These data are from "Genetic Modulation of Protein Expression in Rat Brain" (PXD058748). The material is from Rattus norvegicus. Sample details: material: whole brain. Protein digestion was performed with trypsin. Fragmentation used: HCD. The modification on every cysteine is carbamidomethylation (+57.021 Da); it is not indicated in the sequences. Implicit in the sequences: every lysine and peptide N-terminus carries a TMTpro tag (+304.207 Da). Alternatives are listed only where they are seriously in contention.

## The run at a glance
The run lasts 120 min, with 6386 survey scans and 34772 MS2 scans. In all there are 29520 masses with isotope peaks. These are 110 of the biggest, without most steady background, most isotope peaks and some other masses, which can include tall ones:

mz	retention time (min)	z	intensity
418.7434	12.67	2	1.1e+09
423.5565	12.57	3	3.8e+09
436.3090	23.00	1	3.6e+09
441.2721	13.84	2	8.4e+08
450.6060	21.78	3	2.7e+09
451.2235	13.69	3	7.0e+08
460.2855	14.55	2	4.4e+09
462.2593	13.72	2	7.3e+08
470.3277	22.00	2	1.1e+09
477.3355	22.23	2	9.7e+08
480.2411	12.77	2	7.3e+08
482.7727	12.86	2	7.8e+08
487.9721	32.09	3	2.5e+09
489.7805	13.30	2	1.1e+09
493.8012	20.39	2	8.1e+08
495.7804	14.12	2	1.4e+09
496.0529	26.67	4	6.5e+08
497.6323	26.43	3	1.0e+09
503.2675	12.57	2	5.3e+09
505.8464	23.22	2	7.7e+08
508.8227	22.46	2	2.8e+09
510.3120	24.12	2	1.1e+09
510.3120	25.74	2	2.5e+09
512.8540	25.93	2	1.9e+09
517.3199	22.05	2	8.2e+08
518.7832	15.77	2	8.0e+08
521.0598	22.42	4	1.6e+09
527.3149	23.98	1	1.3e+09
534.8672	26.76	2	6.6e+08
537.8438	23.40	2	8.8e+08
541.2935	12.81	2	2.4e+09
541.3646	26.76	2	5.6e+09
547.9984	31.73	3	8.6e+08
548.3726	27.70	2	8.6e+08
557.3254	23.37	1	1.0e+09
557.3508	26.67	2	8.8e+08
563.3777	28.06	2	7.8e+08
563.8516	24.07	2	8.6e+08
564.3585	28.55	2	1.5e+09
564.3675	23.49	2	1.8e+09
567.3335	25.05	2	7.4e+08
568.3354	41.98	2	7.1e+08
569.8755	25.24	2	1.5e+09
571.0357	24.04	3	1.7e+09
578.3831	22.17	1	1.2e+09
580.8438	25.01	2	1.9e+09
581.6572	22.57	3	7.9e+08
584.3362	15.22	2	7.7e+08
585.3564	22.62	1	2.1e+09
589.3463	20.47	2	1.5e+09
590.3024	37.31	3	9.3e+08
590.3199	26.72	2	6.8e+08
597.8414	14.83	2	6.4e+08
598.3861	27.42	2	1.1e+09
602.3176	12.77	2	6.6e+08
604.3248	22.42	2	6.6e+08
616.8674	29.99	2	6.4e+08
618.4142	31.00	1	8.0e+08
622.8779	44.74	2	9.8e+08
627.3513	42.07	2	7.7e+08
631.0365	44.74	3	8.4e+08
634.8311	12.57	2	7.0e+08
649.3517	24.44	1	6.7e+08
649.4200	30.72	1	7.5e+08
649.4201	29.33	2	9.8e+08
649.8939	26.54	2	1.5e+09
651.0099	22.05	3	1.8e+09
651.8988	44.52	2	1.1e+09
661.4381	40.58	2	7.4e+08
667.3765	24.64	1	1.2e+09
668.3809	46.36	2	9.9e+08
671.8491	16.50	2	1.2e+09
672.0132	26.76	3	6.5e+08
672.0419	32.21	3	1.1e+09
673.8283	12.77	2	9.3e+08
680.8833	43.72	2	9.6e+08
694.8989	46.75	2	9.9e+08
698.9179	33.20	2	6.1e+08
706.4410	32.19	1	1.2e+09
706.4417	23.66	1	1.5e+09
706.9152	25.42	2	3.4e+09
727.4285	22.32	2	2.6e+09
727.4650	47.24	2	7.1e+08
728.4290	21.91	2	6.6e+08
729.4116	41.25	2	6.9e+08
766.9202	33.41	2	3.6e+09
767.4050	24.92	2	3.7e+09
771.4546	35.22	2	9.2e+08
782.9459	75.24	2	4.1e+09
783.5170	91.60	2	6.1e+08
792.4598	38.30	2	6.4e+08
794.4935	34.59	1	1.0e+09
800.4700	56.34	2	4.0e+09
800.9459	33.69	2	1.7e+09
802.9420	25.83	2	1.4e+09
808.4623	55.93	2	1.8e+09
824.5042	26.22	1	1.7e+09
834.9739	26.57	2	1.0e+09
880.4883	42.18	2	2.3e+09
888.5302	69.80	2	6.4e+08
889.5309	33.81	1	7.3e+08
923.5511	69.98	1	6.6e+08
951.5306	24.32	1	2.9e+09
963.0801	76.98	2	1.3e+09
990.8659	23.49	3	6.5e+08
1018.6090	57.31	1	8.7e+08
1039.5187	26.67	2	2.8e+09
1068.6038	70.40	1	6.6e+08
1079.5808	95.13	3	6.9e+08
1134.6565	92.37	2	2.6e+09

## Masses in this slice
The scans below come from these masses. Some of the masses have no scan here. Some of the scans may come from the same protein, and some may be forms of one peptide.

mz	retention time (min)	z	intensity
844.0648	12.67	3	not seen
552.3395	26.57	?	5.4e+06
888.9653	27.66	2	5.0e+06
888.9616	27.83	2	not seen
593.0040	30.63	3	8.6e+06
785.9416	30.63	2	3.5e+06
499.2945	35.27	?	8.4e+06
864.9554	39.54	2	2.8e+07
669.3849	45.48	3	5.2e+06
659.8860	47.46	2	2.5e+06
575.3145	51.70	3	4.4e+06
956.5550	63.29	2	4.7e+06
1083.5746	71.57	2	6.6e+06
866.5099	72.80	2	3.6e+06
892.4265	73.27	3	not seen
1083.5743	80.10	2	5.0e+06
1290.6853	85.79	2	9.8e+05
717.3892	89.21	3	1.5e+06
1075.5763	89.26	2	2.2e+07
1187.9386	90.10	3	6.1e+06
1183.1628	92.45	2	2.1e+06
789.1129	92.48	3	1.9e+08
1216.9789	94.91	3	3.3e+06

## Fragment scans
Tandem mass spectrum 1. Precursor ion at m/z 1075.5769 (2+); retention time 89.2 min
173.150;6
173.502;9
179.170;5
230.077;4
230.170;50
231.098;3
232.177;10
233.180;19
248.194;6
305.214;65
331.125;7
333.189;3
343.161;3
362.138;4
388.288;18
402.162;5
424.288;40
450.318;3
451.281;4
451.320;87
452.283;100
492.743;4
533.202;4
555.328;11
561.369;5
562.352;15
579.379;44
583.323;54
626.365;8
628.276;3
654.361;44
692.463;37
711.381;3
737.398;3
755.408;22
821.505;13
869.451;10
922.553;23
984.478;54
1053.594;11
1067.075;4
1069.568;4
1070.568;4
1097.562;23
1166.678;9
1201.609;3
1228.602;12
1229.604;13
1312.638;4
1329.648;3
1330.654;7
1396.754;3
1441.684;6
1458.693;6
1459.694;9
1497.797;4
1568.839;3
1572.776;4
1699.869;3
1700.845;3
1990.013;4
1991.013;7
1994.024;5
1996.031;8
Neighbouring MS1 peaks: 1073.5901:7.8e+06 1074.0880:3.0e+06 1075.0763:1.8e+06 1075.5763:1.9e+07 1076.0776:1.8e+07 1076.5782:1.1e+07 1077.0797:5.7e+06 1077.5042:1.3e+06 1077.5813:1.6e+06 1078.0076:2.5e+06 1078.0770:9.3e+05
Fragment annotation:
y_1 451.320
y_2 579.379
y_3 692.463
y_4 821.505
y_5 922.553
y_6 1053.594
y_7 1166.678
b_1 452.283
b_2 583.323
b_3 654.361
b_4 755.408
b_5 869.451
b_6 984.478
b_7 1097.562
b_8 1228.602
b_9 1329.648
b_10 1458.693
y_2-H2O 561.369
y_2-NH3 562.352
b_4-H2O 737.398
a_1 424.288
a_2 555.328
a_3 626.365
a_7 1069.568
internal ND 230.077
internal TE 231.098
internal TND 331.125
internal NDL 343.161
internal MTE 362.138
internal ATND 402.162
whole tag 305.214
a_7 iso1 1070.568
b_8 iso1 1229.604
b_10 iso1 1459.694
Top hit: FMATNDLMTELQK
Match confidence: 99%
Source protein: Cullin-associated NEDD8-dissociated protein 1 (Cand1, P97536)

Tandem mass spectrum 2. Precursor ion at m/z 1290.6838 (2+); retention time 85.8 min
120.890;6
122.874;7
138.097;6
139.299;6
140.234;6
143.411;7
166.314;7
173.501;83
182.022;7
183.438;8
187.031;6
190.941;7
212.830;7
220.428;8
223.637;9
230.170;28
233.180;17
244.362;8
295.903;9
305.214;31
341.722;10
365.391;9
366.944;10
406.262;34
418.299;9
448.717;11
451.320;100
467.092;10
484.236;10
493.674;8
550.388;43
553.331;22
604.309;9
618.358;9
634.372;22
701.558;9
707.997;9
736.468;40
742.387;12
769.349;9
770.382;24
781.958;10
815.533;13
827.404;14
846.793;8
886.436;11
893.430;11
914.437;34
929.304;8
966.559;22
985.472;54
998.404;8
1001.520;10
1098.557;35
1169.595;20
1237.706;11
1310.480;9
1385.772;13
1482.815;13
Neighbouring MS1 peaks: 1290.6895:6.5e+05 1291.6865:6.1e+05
Fragment annotation:
y_1 451.320
y_2 550.388
y_3 736.468
y_5 966.559
y_8 1237.706
y_11 1482.815
b_1 406.262
b_2 553.331
b_4 770.382
b_5 827.404
b_6 914.437
b_7 985.472
b_8 1098.557
b_9 1169.595
a_4 742.387
a_6 886.436
whole tag 305.214
Top hit: TFGCGSAIASSSLATEWVK
Match confidence: 99%
Source protein: Iron-sulfur cluster assembly enzyme ISCU (Iscu, F6T7V8)

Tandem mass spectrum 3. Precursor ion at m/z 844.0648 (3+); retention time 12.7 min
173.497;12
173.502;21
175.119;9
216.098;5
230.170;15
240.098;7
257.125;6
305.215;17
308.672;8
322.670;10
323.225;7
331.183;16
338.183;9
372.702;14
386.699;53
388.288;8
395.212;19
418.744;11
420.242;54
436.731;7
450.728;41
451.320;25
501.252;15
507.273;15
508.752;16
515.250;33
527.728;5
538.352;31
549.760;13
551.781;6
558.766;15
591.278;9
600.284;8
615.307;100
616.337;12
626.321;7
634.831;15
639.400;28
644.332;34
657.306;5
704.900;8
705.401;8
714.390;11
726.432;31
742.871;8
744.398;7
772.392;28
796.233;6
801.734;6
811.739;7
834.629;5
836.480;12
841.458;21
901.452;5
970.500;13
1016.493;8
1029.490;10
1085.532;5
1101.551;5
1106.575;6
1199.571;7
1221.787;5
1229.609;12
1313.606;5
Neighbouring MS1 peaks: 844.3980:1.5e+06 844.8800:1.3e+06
Fragment annotation:
y_1 451.320
y_2 538.352
y_3 639.400
y_4 726.432
y_5 841.458
y_6 970.500
y_7 1085.532
y_8 1199.571
y_8^2 600.284
y_9 1313.606
y_9^2 657.306
b_1 420.242
b_2 507.273
b_3 644.332
b_3^2 322.670
b_4 772.392
b_4^2 386.699
b_5^2 450.728
b_6 1029.490
b_6^2 515.250
b_7^2 558.766
y_8-H2O^2 591.278
b_3-H2O 626.321
b_7-H2O^2 549.760
a_3 616.337
a_4 744.398
internal TN 216.098
internal QQ 257.125
whole tag 305.215
Top hit: DSHQQESTNNDEDSTSK
Match confidence: 99%
Source protein: Proenkephalin-A (Penk, P04094)

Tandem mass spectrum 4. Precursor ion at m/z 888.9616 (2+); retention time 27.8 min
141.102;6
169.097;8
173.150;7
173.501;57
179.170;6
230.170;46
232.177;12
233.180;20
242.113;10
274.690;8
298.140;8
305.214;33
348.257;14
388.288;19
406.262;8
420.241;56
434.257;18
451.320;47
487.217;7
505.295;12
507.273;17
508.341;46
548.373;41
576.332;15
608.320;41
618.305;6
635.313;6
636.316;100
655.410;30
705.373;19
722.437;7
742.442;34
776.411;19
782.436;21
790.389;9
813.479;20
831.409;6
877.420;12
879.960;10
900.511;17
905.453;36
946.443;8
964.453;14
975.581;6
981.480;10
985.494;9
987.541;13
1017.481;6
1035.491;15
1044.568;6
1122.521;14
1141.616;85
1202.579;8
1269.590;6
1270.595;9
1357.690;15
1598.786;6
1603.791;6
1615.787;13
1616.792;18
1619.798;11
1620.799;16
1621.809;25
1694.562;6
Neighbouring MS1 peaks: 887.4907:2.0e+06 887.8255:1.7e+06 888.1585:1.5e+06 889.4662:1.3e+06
Fragment annotation:
y_1 451.320
y_2 508.341
y_3 655.410
y_4 742.442
y_5 813.479
y_6 900.511
y_7 987.541
y_8 1044.568
y_9 1141.616
y_11 1357.690
b_1 420.241
b_2 507.273
b_3 636.316
b_5 790.389
b_6 877.420
b_7 964.453
b_8 1035.491
b_9 1122.521
b_10 1269.590
b_3-H2O 618.305
b_7-H2O 946.443
b_8-H2O 1017.481
a_3 608.320
prec-H2O^2 879.960
internal PGS 242.113
internal PGSSAS 487.217
whole tag 305.214
b_10 iso1 1270.595
Top hit: DSEPGSSASFGK
Match confidence: 90%
Source protein: mRNA-capping enzyme (Rngtt, A6IIL7)

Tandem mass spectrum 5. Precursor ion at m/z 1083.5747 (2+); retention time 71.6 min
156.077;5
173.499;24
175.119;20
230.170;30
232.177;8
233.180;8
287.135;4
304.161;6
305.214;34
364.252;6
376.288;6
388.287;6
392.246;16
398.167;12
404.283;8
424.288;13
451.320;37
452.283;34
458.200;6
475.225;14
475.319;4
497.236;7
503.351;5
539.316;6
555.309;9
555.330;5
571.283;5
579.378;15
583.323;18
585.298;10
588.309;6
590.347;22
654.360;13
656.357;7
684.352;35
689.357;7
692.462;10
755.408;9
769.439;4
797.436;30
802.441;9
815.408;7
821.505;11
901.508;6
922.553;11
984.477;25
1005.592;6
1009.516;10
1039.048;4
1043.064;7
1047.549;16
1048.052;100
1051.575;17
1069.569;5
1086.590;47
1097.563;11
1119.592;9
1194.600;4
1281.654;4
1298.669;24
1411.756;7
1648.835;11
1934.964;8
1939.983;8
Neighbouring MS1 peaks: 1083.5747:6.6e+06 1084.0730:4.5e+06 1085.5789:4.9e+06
Relative to scan 1, this peptide measures about 16.00 Da heavier. Shared peaks include scan 1's b_4, b_6, b_7, y_1, y_2, y_3, y_4 and y_5.
Fragment annotation:
y_1 451.320
y_2 579.378
y_3 692.462
y_4 821.505
y_5 922.553
b_1 452.283
b_2 583.323
b_3 654.360
b_4 755.408
b_6 984.477
b_7 1097.563
y_6-CH4SO 1005.592
y_6-H2O 1051.575
b_9-CH4SO 1281.654
a_1 424.288
a_2 555.330
a_7 1069.569
internal ATN 287.135
whole tag 305.214
Top hit: FMATNDLM[Oxidation]TELQK
Match confidence: 99%
Source protein: Cullin-associated NEDD8-dissociated protein 1 (Cand1, P97536)

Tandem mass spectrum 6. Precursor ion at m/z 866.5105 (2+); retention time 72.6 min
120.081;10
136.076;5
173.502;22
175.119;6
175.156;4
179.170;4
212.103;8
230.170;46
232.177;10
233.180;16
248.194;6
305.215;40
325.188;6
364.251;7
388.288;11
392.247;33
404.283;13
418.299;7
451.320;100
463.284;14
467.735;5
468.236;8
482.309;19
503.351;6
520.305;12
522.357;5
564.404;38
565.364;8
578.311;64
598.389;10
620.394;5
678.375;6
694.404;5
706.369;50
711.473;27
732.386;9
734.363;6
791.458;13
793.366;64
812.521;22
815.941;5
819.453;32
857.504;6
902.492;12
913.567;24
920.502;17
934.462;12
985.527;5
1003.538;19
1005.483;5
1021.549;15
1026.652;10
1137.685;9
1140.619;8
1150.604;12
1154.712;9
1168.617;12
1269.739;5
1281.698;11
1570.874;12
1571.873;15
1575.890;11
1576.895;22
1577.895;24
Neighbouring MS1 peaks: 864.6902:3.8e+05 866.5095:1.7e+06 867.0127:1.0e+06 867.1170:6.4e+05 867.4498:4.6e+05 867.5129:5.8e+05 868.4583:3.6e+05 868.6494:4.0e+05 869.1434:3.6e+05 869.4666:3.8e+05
Fragment annotation:
y_1 451.320
y_2 564.404
y_3 711.473
y_4 812.521
y_5 913.567
y_6 1026.652
y_7 1154.712
y_8 1269.739
b_1 392.247
b_2 463.284
b_3 578.311
b_4 706.369
b_5 819.453
b_6 920.502
b_7 1021.549
b_8 1168.617
b_9 1281.698
y_7-NH3 1137.685
b_6-H2O 902.492
b_7-H2O 1003.538
b_8-H2O 1150.604
a_1 364.251
a_4 678.375
a_5 791.458
a_8 1140.619
prec-H2O^2 857.504
imm. F 120.081
whole tag 305.215
Top hit: SADQLTTFLK
Match confidence: 99%
Source protein: FRY like transcription coactivator (Fryl, D3ZQY4)

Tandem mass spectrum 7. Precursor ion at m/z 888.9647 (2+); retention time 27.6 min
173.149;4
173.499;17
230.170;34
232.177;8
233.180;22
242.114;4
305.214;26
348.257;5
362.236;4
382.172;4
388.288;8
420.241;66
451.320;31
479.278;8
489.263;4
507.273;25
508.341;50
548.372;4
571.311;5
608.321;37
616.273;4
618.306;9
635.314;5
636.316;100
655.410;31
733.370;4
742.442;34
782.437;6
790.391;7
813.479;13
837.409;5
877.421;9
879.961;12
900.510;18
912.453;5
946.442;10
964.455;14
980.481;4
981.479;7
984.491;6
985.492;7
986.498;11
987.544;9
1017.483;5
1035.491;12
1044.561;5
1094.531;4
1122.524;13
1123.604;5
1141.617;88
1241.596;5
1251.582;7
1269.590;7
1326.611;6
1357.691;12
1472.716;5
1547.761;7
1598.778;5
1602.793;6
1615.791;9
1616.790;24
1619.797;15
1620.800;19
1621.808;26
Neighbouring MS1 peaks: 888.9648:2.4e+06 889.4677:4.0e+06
The same precursor as scan 4 and at about the same time. The peaks in common include scan 4's y_3, y_4, y_5, y_6, y_7, y_8, y_9 and y_11.
Fragment annotation:
y_1 451.320
y_2 508.341
y_3 655.410
y_4 742.442
y_5 813.479
y_6 900.510
y_7 987.544
y_8 1044.561
y_9 1141.617
y_9^2 571.311
y_11 1357.691
b_1 420.241
b_2 507.273
b_3 636.316
b_4 733.370
b_5 790.391
b_6 877.421
b_7 964.455
b_8 1035.491
b_9 1122.524
b_10 1269.590
b_11 1326.611
y_9-H2O 1123.604
b_2-H2O 489.263
b_3-H2O 618.306
b_7-H2O 946.442
b_8-H2O 1017.483
b_10-H2O 1251.582
a_2 479.278
a_3 608.321
a_9 1094.531
a_10 1241.596
prec-H2O^2 879.961
internal PGS 242.114
whole tag 305.214
Top hit: DSEPGSSASFGK
Match confidence: 99%
Source protein: mRNA-capping enzyme (Rngtt, A6IIL7)

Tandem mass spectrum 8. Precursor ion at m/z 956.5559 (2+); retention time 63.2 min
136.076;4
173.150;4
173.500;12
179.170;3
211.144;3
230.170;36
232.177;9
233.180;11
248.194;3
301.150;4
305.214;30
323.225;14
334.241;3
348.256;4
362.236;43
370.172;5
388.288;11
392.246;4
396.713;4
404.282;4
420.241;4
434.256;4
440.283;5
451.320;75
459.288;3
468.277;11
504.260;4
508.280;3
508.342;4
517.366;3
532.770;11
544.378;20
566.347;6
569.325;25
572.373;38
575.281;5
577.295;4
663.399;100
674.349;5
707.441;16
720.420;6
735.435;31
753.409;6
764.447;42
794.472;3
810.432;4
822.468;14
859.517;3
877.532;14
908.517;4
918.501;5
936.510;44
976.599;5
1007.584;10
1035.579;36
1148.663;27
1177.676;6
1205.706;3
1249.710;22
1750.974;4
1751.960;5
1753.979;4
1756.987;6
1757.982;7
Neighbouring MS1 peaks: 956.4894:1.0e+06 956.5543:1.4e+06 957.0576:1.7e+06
Fragment annotation:
y_1 451.320
y_2 566.347
y_3 663.399
y_4 764.447
y_5 877.532
y_6 976.599
y_8 1177.676
b_1 362.236
b_2 459.288
b_3 572.373
b_4 735.435
b_5 822.468
b_6 936.510
b_7 1035.579
b_8 1148.663
b_9 1249.710
y_5-H2O 859.517
b_6-H2O 918.501
a_1 334.241
a_3 544.378
a_4 707.441
a_5 794.472
a_6 908.517
a_7 1007.584
internal PL 211.144
internal SNV 301.150
internal PLYSN 575.281
internal PLYSNV 674.349
imm. Y 136.076
whole tag 305.214
Top hit: GPLYSNVLTPDK
Match confidence: 99%
Source protein: C2 calcium-dependent domain containing 4C (C2cd4c, A0ABK0LDH7)

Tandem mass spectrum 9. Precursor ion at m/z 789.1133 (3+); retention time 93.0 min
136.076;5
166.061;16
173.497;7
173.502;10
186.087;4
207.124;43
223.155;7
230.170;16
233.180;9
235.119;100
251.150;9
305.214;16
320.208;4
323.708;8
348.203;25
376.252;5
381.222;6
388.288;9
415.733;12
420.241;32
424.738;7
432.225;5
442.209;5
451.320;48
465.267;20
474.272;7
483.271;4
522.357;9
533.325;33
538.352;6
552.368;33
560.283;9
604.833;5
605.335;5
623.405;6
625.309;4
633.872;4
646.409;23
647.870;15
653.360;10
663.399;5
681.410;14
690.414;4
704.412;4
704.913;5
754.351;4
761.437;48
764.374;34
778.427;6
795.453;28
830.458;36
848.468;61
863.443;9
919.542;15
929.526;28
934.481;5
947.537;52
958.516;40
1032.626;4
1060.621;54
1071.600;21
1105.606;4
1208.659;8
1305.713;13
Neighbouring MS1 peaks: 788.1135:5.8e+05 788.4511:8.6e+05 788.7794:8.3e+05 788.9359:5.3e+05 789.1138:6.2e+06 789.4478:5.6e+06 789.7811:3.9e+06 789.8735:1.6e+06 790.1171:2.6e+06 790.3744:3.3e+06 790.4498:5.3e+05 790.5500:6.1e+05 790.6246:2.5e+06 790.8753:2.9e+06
Fragment annotation:
y_1 451.320
y_2 552.368
y_3 681.410
y_4 795.453
y_5 958.516
y_6 1071.600
y_7 1208.659
y_7^2 604.833
y_8 1305.713
y_8^2 653.360
b_1 420.241
b_2 533.325
b_3 646.409
b_4 761.437
b_5 848.468
b_6 947.537
b_7 1060.621
b_9^2 647.870
b_10^2 704.412
y_3-H2O 663.399
y_4-NH3 778.427
b_5-H2O 830.458
b_6-H2O 929.526
a_6 919.542
a_7 1032.626
internal PH-CO 207.124
internal HL-CO 223.155
internal PH 235.119
internal HL 251.150
internal LPH 348.203
internal PHLYN 625.309
internal PHLYNE 754.351
imm. Y 136.076
whole tag 305.214
y_7^2 iso1 605.335
b_10^2 iso1 704.913
Top hit: DLLDSVLPHLYNETK
Match confidence: 99%
Source protein: Cullin-associated NEDD8-dissociated protein 1 (Cand1, P97536)

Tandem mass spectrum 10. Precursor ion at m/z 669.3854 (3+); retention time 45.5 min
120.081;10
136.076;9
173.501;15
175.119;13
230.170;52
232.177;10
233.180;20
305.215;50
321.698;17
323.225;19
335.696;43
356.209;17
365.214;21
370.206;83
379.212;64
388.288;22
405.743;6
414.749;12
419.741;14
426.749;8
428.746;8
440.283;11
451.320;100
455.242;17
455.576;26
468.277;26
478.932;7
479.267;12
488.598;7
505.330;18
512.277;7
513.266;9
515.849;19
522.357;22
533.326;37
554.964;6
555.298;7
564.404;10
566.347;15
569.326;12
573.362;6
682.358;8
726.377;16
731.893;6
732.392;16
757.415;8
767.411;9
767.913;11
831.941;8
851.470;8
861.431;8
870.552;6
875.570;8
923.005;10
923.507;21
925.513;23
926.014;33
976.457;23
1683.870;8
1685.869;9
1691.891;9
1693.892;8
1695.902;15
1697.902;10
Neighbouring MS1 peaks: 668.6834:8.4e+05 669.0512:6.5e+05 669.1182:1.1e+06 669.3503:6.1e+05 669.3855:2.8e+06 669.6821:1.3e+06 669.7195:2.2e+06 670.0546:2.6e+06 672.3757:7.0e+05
Fragment annotation:
y_1 451.320
y_3^2 515.849
y_4^2 573.362
b_1 468.277
b_2 569.326
b_3 732.392
b_4 861.431
b_5 976.457
a_1 440.283
imm. F 120.081
imm. Y 136.076
whole tag 305.215
Top hit: YTYEDFKK
Match confidence: 99%
Source protein: protein-tyrosine-phosphatase (Ptprj, A0A0G2JXZ9)

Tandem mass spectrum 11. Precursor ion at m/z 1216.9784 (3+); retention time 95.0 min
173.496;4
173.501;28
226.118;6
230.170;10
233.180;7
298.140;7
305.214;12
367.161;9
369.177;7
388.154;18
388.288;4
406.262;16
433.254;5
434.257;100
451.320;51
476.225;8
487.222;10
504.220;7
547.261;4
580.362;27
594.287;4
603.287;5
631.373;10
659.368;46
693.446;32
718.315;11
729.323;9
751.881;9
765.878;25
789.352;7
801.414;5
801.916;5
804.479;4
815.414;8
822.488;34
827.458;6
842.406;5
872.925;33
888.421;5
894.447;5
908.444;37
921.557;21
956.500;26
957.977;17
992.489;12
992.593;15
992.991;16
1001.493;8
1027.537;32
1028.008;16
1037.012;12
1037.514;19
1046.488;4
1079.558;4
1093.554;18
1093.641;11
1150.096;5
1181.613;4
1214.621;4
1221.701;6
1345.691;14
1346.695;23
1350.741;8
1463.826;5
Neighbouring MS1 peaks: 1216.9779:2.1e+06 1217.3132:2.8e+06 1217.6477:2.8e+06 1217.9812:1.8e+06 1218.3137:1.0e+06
Fragment annotation:
y_1 451.320
y_2 580.362
y_3 693.446
y_4 822.488
y_5 921.557
y_6 992.593
y_7 1093.641
y_8 1221.701
y_9 1350.741
y_10 1463.826
b_1 434.257
b_3 659.368
b_5 827.458
b_6 956.500
b_7 1027.537
b_9 1181.613
b_12^2 765.878
b_13^2 815.414
b_14^2 872.925
b_15^2 908.444
b_16^2 957.977
b_17^2 1001.493
b_18^2 1037.012
b_19^2 1093.554
b_20^2 1150.096
b_21^2 1214.621
y_4-H2O 804.479
b_17-H2O^2 992.489
b_18-H2O^2 1028.008
a_1 406.262
a_3 631.373
internal PQ 226.118
internal PAE 298.140
internal PGPD 367.161
internal PAEA 369.177
internal PGPDH 504.220
internal PQPAEA 594.287
internal PGPDHV 603.287
whole tag 305.214
b_17-H2O^2 iso1 992.991
b_18^2 iso1 1037.514
Top hit: EPQPAEAPGPDHVDAVSALLEQTAVELEK
Match confidence: 99%
Source protein: WW and C2 domain containing 1 (Wwc1, A0ABK0L144)

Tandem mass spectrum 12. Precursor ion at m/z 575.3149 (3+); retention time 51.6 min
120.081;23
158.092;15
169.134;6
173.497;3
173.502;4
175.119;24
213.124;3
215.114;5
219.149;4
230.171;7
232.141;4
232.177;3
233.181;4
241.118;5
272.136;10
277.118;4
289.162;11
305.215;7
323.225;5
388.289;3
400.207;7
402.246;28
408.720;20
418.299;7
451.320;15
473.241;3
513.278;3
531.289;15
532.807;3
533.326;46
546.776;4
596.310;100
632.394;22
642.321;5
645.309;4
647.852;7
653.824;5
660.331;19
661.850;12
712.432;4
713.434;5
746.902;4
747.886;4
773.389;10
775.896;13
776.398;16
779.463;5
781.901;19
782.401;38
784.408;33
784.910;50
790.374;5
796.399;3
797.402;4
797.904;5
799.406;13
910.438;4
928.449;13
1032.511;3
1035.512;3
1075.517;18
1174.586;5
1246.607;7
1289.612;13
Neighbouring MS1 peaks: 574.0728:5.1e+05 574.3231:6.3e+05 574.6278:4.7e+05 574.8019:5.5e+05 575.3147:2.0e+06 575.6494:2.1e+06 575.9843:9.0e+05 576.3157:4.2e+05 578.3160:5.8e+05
Fragment annotation:
y_1 175.119
y_2 232.141
y_3 289.162
y_4 402.246
y_5 531.289
y_6 660.331
y_7^2 408.720
y_8^2 473.241
y_9^2 546.776
y_10^2 596.310
y_11^2 653.824
b_1 418.299
b_2 533.326
b_3 632.394
b_4 779.463
b_6^2 532.807
b_8^2 661.850
b_10^2 746.902
y_1-NH3 158.092
y_2-NH3 215.114
y_3-NH3 272.136
y_5-H2O 513.278
y_6-H2O 642.321
y_7-NH3 799.406
y_7-NH3^2 400.207
y_8-NH3 928.449
y_9-NH3 1075.517
y_10-NH3 1174.586
y_11-NH3 1289.612
y_11-NH3^2 645.309
internal FE 277.118
imm. F 120.081
whole tag 305.215
Top hit: IDVFEREEIGGR
Match confidence: 99%
Source protein: Prenylcysteine oxidase 1 (Pcyox1, Q99ML5)

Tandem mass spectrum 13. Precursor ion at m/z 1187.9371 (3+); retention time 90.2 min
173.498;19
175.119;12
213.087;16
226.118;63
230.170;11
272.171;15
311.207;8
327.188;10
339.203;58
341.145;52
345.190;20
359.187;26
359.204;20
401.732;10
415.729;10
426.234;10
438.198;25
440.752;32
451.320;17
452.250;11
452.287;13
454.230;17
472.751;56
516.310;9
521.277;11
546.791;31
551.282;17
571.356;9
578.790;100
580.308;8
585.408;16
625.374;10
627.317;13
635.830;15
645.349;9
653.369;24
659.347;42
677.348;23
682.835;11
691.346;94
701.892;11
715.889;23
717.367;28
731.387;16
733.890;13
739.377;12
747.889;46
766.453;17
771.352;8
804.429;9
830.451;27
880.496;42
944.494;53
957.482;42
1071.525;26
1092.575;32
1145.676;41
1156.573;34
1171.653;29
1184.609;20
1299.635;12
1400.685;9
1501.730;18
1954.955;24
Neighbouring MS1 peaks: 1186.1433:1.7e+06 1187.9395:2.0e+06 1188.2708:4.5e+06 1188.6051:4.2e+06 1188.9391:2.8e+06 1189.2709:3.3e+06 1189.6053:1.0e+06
Fragment annotation:
y_1 175.119
y_2 272.171
y_3 359.204
y_5 571.356
y_6 731.387
y_8 957.482
y_9 1071.525
y_10 1184.609
y_11 1299.635
y_12 1400.685
y_13 1501.730
y_17 1954.955
b_1 452.250
b_2 580.308
b_3 717.367
b_3^2 359.187
b_4 830.451
b_4^2 415.729
b_5 944.494
b_5^2 472.751
b_6^2 521.277
b_7 1156.573
b_7^2 578.790
b_8^2 627.317
b_9^2 691.346
b_10^2 747.889
b_11^2 804.429
b_2-CH4SO 516.310
b_3-CH4SO 653.369
b_4-CH4SO 766.453
b_5-CH4SO 880.496
b_7-CH4SO 1092.575
b_9-NH3^2 682.835
b_10-NH3^2 739.377
internal PD 213.087
internal PQ 226.118
internal PQL 339.203
internal DPQ 341.145
internal PDPQ 438.198
internal PQLI 452.287
internal DPQL 454.230
internal PDPQL 551.282
Top hit: M[Oxidation]QHLNPDPQLIPDQITTDINPECLVSPR
Match confidence: 99%
Source protein: FERM domain containing kindlin 2 (Fermt2, A0A8I6G699)

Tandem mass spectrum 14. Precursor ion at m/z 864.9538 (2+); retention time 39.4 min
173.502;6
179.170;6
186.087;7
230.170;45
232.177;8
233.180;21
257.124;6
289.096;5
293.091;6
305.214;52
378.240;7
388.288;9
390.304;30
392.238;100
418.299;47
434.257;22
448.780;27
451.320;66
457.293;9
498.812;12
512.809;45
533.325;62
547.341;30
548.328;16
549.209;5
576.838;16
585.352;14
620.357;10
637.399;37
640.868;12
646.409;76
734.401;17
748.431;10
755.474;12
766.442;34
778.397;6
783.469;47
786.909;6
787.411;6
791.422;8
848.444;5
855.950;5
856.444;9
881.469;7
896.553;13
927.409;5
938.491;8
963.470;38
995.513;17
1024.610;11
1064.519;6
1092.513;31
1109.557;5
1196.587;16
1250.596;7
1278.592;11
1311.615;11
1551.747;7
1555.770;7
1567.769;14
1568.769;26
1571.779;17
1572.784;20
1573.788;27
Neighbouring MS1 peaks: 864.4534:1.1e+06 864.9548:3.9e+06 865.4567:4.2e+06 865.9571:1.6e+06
Fragment annotation:
y_1 451.320
y_2 637.399
y_3 766.442
y_4 881.469
y_5 938.491
y_6 995.513
y_7 1109.557
y_8 1196.587
y_9 1311.615
b_1 418.299
b_2 533.325
b_3 620.357
b_4 734.401
b_5 791.422
b_6 848.444
b_7 963.470
b_8 1092.513
b_9 1278.592
y_3-H2O 748.431
a_1 390.304
a_8 1064.519
a_9 1250.596
prec-H2O^2 855.950
prec-NH3^2 856.444
whole tag 305.214
Top hit: IDSNGGDEWK
Match confidence: 99%
Source protein: F-box only protein 6 (Fbxo6, Q923V4)

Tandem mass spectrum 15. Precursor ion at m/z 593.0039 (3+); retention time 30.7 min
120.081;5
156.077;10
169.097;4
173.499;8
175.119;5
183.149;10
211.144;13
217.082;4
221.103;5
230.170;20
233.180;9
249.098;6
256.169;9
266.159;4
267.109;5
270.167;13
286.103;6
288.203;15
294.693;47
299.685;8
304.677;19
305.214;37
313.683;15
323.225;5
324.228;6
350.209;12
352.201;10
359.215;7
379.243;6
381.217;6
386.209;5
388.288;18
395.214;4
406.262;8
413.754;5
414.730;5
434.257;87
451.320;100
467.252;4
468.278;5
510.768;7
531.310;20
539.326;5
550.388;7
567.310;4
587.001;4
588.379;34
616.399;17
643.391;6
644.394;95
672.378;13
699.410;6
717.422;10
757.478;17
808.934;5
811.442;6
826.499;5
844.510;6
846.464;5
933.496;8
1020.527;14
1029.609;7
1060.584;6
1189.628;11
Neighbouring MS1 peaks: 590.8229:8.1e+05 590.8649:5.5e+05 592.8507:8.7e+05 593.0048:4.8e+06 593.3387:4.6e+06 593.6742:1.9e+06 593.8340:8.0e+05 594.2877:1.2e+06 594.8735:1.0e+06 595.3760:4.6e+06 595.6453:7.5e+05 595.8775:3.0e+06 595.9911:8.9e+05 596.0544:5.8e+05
Fragment annotation:
y_1 451.320
y_2 588.379
y_2^2 294.693
y_3 717.422
y_3^2 359.215
y_4 846.464
y_5 933.496
y_5^2 467.252
y_6 1020.527
y_6^2 510.768
y_7^2 567.310
y_9^2 672.378
b_1 434.257
b_2 531.310
b_3 644.394
b_4 757.478
b_5 844.510
b_7 1060.584
b_8 1189.628
y_3-H2O 699.410
y_3-H2O^2 350.209
y_4-H2O^2 414.730
b_5-H2O 826.499
a_1 406.262
a_3 616.399
prec-H2O^3 587.001
internal PL-CO 183.149
internal PL 211.144
internal SE 217.082
internal EH-H2O 249.098
internal EH 267.109
internal PLI 324.228
whole tag 305.214
Top hit: EPLISSEEHK
Match confidence: 99%
Source protein: Cilia- and flagella-associated protein 298 (Cfap298, Q5U3Z0)

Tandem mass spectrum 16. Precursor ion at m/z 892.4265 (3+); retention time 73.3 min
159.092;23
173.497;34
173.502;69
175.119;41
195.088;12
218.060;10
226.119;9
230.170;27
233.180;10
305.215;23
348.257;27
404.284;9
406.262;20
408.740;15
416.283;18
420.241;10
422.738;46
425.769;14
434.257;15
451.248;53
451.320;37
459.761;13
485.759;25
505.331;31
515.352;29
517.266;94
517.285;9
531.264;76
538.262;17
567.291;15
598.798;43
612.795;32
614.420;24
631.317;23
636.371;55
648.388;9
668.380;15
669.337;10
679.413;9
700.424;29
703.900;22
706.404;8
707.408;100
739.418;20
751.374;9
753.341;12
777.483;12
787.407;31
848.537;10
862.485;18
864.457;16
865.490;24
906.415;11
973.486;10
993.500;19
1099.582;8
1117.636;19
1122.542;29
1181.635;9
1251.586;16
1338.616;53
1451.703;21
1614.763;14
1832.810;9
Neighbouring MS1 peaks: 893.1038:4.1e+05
Fragment annotation:
y_1 175.119
y_4 538.262
y_6 751.374
y_7 864.457
y_8 993.500
y_9 1122.542
y_10 1251.586
y_11 1338.616
y_12 1451.703
y_13 1614.763
b_1 406.262
b_2 505.331
b_3 636.371
b_4 707.408
b_5^2 422.738
b_6^2 451.248
b_7^2 531.264
b_8^2 612.795
b_9^2 669.337
b_13^2 906.415
a_4 679.413
internal HG 195.088
internal GC 218.060
whole tag 305.215
Top hit: TVMAHGCYLSEEELNVFSER
Match confidence: 99%
Source protein: Guanine deaminase (Gda, Q9WTT6)

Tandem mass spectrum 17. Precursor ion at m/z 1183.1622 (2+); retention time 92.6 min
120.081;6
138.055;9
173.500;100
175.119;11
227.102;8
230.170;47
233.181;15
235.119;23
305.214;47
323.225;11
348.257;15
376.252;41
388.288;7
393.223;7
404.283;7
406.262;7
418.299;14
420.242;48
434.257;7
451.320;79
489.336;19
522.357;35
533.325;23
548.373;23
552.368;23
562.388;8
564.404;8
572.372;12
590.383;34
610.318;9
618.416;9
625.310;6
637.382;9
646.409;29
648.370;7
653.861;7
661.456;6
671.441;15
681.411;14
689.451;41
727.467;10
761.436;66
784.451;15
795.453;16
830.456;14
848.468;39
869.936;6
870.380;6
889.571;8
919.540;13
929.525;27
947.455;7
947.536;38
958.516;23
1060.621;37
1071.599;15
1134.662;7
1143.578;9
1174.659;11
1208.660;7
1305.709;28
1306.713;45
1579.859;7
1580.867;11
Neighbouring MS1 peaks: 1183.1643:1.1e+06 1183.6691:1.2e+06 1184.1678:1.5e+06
The same neutral mass as scan 9, at another charge and at about the same time. Recurring here: that scan's y_1, y_2, y_3, y_4, y_5, y_6, y_7 and y_8.
Fragment annotation:
y_1 451.320
y_2 552.368
y_3 681.411
y_4 795.453
y_5 958.516
y_6 1071.599
y_7 1208.660
y_8 1305.709
b_1 420.242
b_2 533.325
b_3 646.409
b_4 761.436
b_5 848.468
b_6 947.536
b_7 1060.621
b_5-H2O 830.456
b_6-H2O 929.525
a_3 618.416
a_6 919.540
prec-NH3^2 1174.659
internal PH 235.119
internal PHLYN 625.310
whole tag 305.214
Top hit: DLLDSVLPHLYNETK
Match confidence: 99%
Source protein: Cullin-associated NEDD8-dissociated protein 1 (Cand1, P97536)

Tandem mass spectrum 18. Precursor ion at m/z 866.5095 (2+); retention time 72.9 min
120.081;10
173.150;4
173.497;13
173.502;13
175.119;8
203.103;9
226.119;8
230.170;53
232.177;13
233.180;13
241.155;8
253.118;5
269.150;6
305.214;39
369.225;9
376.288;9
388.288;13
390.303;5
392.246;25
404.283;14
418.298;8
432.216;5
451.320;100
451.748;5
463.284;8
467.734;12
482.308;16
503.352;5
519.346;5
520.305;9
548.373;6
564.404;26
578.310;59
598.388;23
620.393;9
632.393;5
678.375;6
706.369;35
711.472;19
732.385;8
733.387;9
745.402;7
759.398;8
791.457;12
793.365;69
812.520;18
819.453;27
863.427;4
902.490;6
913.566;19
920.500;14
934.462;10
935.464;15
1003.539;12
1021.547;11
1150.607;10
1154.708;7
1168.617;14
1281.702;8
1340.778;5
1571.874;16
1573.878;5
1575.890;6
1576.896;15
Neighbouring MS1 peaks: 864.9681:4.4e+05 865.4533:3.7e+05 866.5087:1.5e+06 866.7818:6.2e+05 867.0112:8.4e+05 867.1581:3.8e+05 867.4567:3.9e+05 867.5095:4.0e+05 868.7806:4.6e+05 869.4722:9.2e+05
The same precursor as scan 6 and at about the same time. Shared peaks include that scan's b_8, b_9, y_1, y_2, y_3, y_4, y_5 and y_7.
Fragment annotation:
y_1 451.320
y_2 564.404
y_3 711.472
y_4 812.520
y_5 913.566
y_7 1154.708
y_9 1340.778
b_1 392.246
b_2 463.284
b_3 578.310
b_4 706.369
b_5 819.453
b_6 920.500
b_7 1021.547
b_8 1168.617
b_9 1281.702
b_6-H2O 902.490
b_7-H2O 1003.539
b_8-H2O 1150.607
a_4 678.375
a_5 791.457
internal TT 203.103
imm. F 120.081
whole tag 305.214
Top hit: SADQLTTFLK
Match confidence: 99%
Source protein: FRY like transcription coactivator (Fryl, D3ZQY4)

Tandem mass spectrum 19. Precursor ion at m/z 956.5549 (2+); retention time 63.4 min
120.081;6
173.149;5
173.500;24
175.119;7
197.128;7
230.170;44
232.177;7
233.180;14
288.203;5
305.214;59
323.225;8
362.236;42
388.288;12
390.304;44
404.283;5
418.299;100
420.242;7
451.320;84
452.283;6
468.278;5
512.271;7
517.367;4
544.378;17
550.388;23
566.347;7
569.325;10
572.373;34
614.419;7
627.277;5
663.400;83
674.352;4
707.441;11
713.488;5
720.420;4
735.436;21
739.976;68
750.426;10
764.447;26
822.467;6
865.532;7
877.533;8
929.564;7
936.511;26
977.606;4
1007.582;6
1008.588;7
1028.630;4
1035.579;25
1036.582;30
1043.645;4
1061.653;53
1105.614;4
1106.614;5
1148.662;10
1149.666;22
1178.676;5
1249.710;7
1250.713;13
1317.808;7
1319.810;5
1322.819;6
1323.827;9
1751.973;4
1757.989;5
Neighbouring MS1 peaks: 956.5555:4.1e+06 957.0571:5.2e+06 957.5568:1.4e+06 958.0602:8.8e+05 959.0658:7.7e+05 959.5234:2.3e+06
The same precursor as scan 8 and at about the same time. Shared peaks include scan 8's b_7, b_8, b_9, y_1, y_2, y_3, y_4 and y_5.
Fragment annotation:
y_1 451.320
y_2 566.347
y_3 663.400
y_4 764.447
y_5 877.533
b_1 362.236
b_3 572.373
b_4 735.436
b_5 822.467
b_6 936.511
b_7 1035.579
b_8 1148.662
b_9 1249.710
a_3 544.378
a_4 707.441
a_7 1007.582
internal PLYSNV 674.352
whole tag 305.214
a_7 iso1 1008.588
b_7 iso1 1036.582
Top hit: GPLYSNVLTPDK
Match confidence: 99%
Source protein: C2 calcium-dependent domain containing 4C (C2cd4c, A0ABK0LDH7)

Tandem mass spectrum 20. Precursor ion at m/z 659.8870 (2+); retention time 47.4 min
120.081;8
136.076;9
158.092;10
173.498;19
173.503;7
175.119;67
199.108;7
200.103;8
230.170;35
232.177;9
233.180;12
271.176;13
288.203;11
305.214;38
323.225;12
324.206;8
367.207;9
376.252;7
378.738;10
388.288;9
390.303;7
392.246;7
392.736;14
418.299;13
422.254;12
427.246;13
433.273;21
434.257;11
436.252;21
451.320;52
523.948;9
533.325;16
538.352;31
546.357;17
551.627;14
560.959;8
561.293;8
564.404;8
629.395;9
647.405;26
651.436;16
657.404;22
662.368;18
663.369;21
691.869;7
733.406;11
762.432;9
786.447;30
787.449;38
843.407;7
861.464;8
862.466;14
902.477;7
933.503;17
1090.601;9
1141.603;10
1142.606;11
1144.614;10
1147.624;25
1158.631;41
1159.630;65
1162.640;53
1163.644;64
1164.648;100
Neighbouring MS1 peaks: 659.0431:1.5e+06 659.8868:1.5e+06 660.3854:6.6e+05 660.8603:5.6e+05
Fragment annotation:
y_1 175.119
y_2 288.203
y_6 657.404
y_7 786.447
b_1 418.299
b_2 533.325
b_3 662.368
b_4 733.406
b_5 861.464
y_1-NH3 158.092
y_2-NH3 271.176
a_1 390.303
whole tag 305.214
Top hit: LDEAQAVLR
Match confidence: 99%
Source protein: WW and C2 domain containing 1 (Wwc1, A0ABK0L144)

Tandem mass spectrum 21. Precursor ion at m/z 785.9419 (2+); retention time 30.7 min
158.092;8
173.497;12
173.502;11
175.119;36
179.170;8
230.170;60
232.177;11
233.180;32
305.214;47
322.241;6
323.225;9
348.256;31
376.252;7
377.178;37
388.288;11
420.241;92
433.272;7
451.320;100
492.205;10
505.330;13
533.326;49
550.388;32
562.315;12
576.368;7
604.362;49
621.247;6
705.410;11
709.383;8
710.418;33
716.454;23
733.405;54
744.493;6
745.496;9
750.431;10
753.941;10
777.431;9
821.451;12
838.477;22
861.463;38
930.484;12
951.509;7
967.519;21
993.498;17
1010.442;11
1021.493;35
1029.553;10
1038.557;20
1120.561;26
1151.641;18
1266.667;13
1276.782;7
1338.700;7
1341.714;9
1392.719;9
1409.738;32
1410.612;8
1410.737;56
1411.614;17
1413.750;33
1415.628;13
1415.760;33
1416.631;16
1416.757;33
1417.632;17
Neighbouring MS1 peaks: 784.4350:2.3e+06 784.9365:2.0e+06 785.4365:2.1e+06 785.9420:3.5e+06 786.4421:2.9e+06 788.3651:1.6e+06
Fragment annotation:
y_1 451.320
y_2 550.388
y_3 710.418
y_4 838.477
y_5 967.519
y_6 1038.557
y_7 1151.641
b_1 420.241
b_2 533.326
b_3 604.362
b_4 733.405
b_5 861.463
b_6 1021.493
b_7 1120.561
y_4-NH3 821.451
a_2 505.330
a_3 576.368
a_4 705.410
a_6 993.498
prec-NH3^2 777.431
whole tag 305.214
Top hit: DLAEQCVK
Match confidence: 99%
Source protein: E3 ubiquitin-protein ligase (Hectd1, D3ZLS5)
Another precursor seems to contribute: QEFLEEDSDR (2+, m/z 786.38): y_1 175.119, y_3 377.178, y_4 492.205, b_2 562.315, y_5 621.247, b_3 709.383, b_5 951.509, y_8 1010.442

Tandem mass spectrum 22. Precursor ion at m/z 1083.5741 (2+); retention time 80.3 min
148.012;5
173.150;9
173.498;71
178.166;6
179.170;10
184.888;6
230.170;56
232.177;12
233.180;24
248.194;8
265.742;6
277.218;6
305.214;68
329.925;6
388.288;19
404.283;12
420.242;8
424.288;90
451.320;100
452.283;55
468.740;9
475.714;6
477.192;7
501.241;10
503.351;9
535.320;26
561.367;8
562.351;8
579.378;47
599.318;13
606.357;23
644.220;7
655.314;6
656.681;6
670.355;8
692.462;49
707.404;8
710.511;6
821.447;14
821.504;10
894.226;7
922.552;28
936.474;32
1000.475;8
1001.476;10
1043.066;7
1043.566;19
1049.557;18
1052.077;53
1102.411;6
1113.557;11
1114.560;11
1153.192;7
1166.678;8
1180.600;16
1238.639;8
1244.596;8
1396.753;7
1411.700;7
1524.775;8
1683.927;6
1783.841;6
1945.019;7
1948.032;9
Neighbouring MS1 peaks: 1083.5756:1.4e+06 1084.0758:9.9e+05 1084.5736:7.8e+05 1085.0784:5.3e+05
Same precursor as scan 5, but 9 min later. A modification may sit on another residue here, which would move the fragments between the two sites. Shared peaks include scan 5's b_1, y_1, y_2, y_3, y_4 and y_5.
Fragment annotation:
y_1 451.320
y_2 579.378
y_3 692.462
y_4 821.504
y_5 922.552
y_7 1166.678
b_1 452.283
b_2 599.318
b_3 670.355
b_6 1000.475
b_7 1113.557
b_8 1244.596
y_2-H2O 561.367
y_2-NH3 562.351
b_2-CH4SO 535.320
b_3-CH4SO 606.357
b_4-CH4SO 707.404
b_5-CH4SO 821.447
b_6-CH4SO 936.474
b_7-CH4SO 1049.557
b_8-CH4SO 1180.600
a_1 424.288
whole tag 305.214
b_7 iso1 1114.560
Top hit: FM[Oxidation]ATNDLMTELQK
Match confidence: 99%
Source protein: Cullin-associated NEDD8-dissociated protein 1 (Cand1, P97536)

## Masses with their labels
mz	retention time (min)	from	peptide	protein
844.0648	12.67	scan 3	DSHQQESTNNDEDSTSK	Penk
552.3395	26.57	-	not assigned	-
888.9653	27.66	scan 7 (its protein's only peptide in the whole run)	DSEPGSSASFGK	Rngtt (rests on one peptide)
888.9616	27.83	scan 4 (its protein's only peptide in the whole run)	DSEPGSSASFGK	Rngtt (rests on one peptide)
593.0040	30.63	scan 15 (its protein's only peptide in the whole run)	EPLISSEEHK	Cfap298 (rests on one peptide)
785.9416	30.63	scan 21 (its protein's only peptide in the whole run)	DLAEQCVK	Hectd1 (rests on one peptide)
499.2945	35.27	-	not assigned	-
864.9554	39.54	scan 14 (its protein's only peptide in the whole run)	IDSNGGDEWK	Fbxo6 (rests on one peptide)
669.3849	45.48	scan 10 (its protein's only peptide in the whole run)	YTYEDFKK	Ptprj (rests on one peptide)
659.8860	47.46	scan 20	LDEAQAVLR	Wwc1
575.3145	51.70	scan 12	IDVFEREEIGGR	Pcyox1
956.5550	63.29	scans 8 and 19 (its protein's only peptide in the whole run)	GPLYSNVLTPDK	C2cd4c (rests on one peptide)
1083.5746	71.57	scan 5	FMATNDLM[Oxidation]TELQK	Cand1
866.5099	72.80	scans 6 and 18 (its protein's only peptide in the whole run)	SADQLTTFLK	Fryl (rests on one peptide)
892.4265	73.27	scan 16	TVMAHGCYLSEEELNVFSER	Gda
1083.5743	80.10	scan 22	FM[Oxidation]ATNDLMTELQK	Cand1
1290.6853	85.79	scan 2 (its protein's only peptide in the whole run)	TFGCGSAIASSSLATEWVK	Iscu (rests on one peptide)
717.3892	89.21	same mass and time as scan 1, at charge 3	FMATNDLMTELQK	Cand1
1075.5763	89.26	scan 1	FMATNDLMTELQK	Cand1
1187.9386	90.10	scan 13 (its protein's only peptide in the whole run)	M[Oxidation]QHLNPDPQLIPDQITTDINPECLVSPR	Fermt2 (rests on one peptide)
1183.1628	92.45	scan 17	DLLDSVLPHLYNETK	Cand1
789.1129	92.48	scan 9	DLLDSVLPHLYNETK	Cand1
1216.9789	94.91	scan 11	EPQPAEAPGPDHVDAVSALLEQTAVELEK	Wwc1

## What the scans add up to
- Scans 1, 5, 9, 17 and 22: 2 peptides of Cullin-associated NEDD8-dissociated protein 1 (Cand1, P97536). These scans cover residues 24-36 and 1043-1057 of its 1230 residues.
- Scans 11 and 20: 2 peptides of WW and C2 domain containing 1 (Wwc1, A0ABK0L144). These scans cover residues 211-219 and 796-824 of its 1108 residues.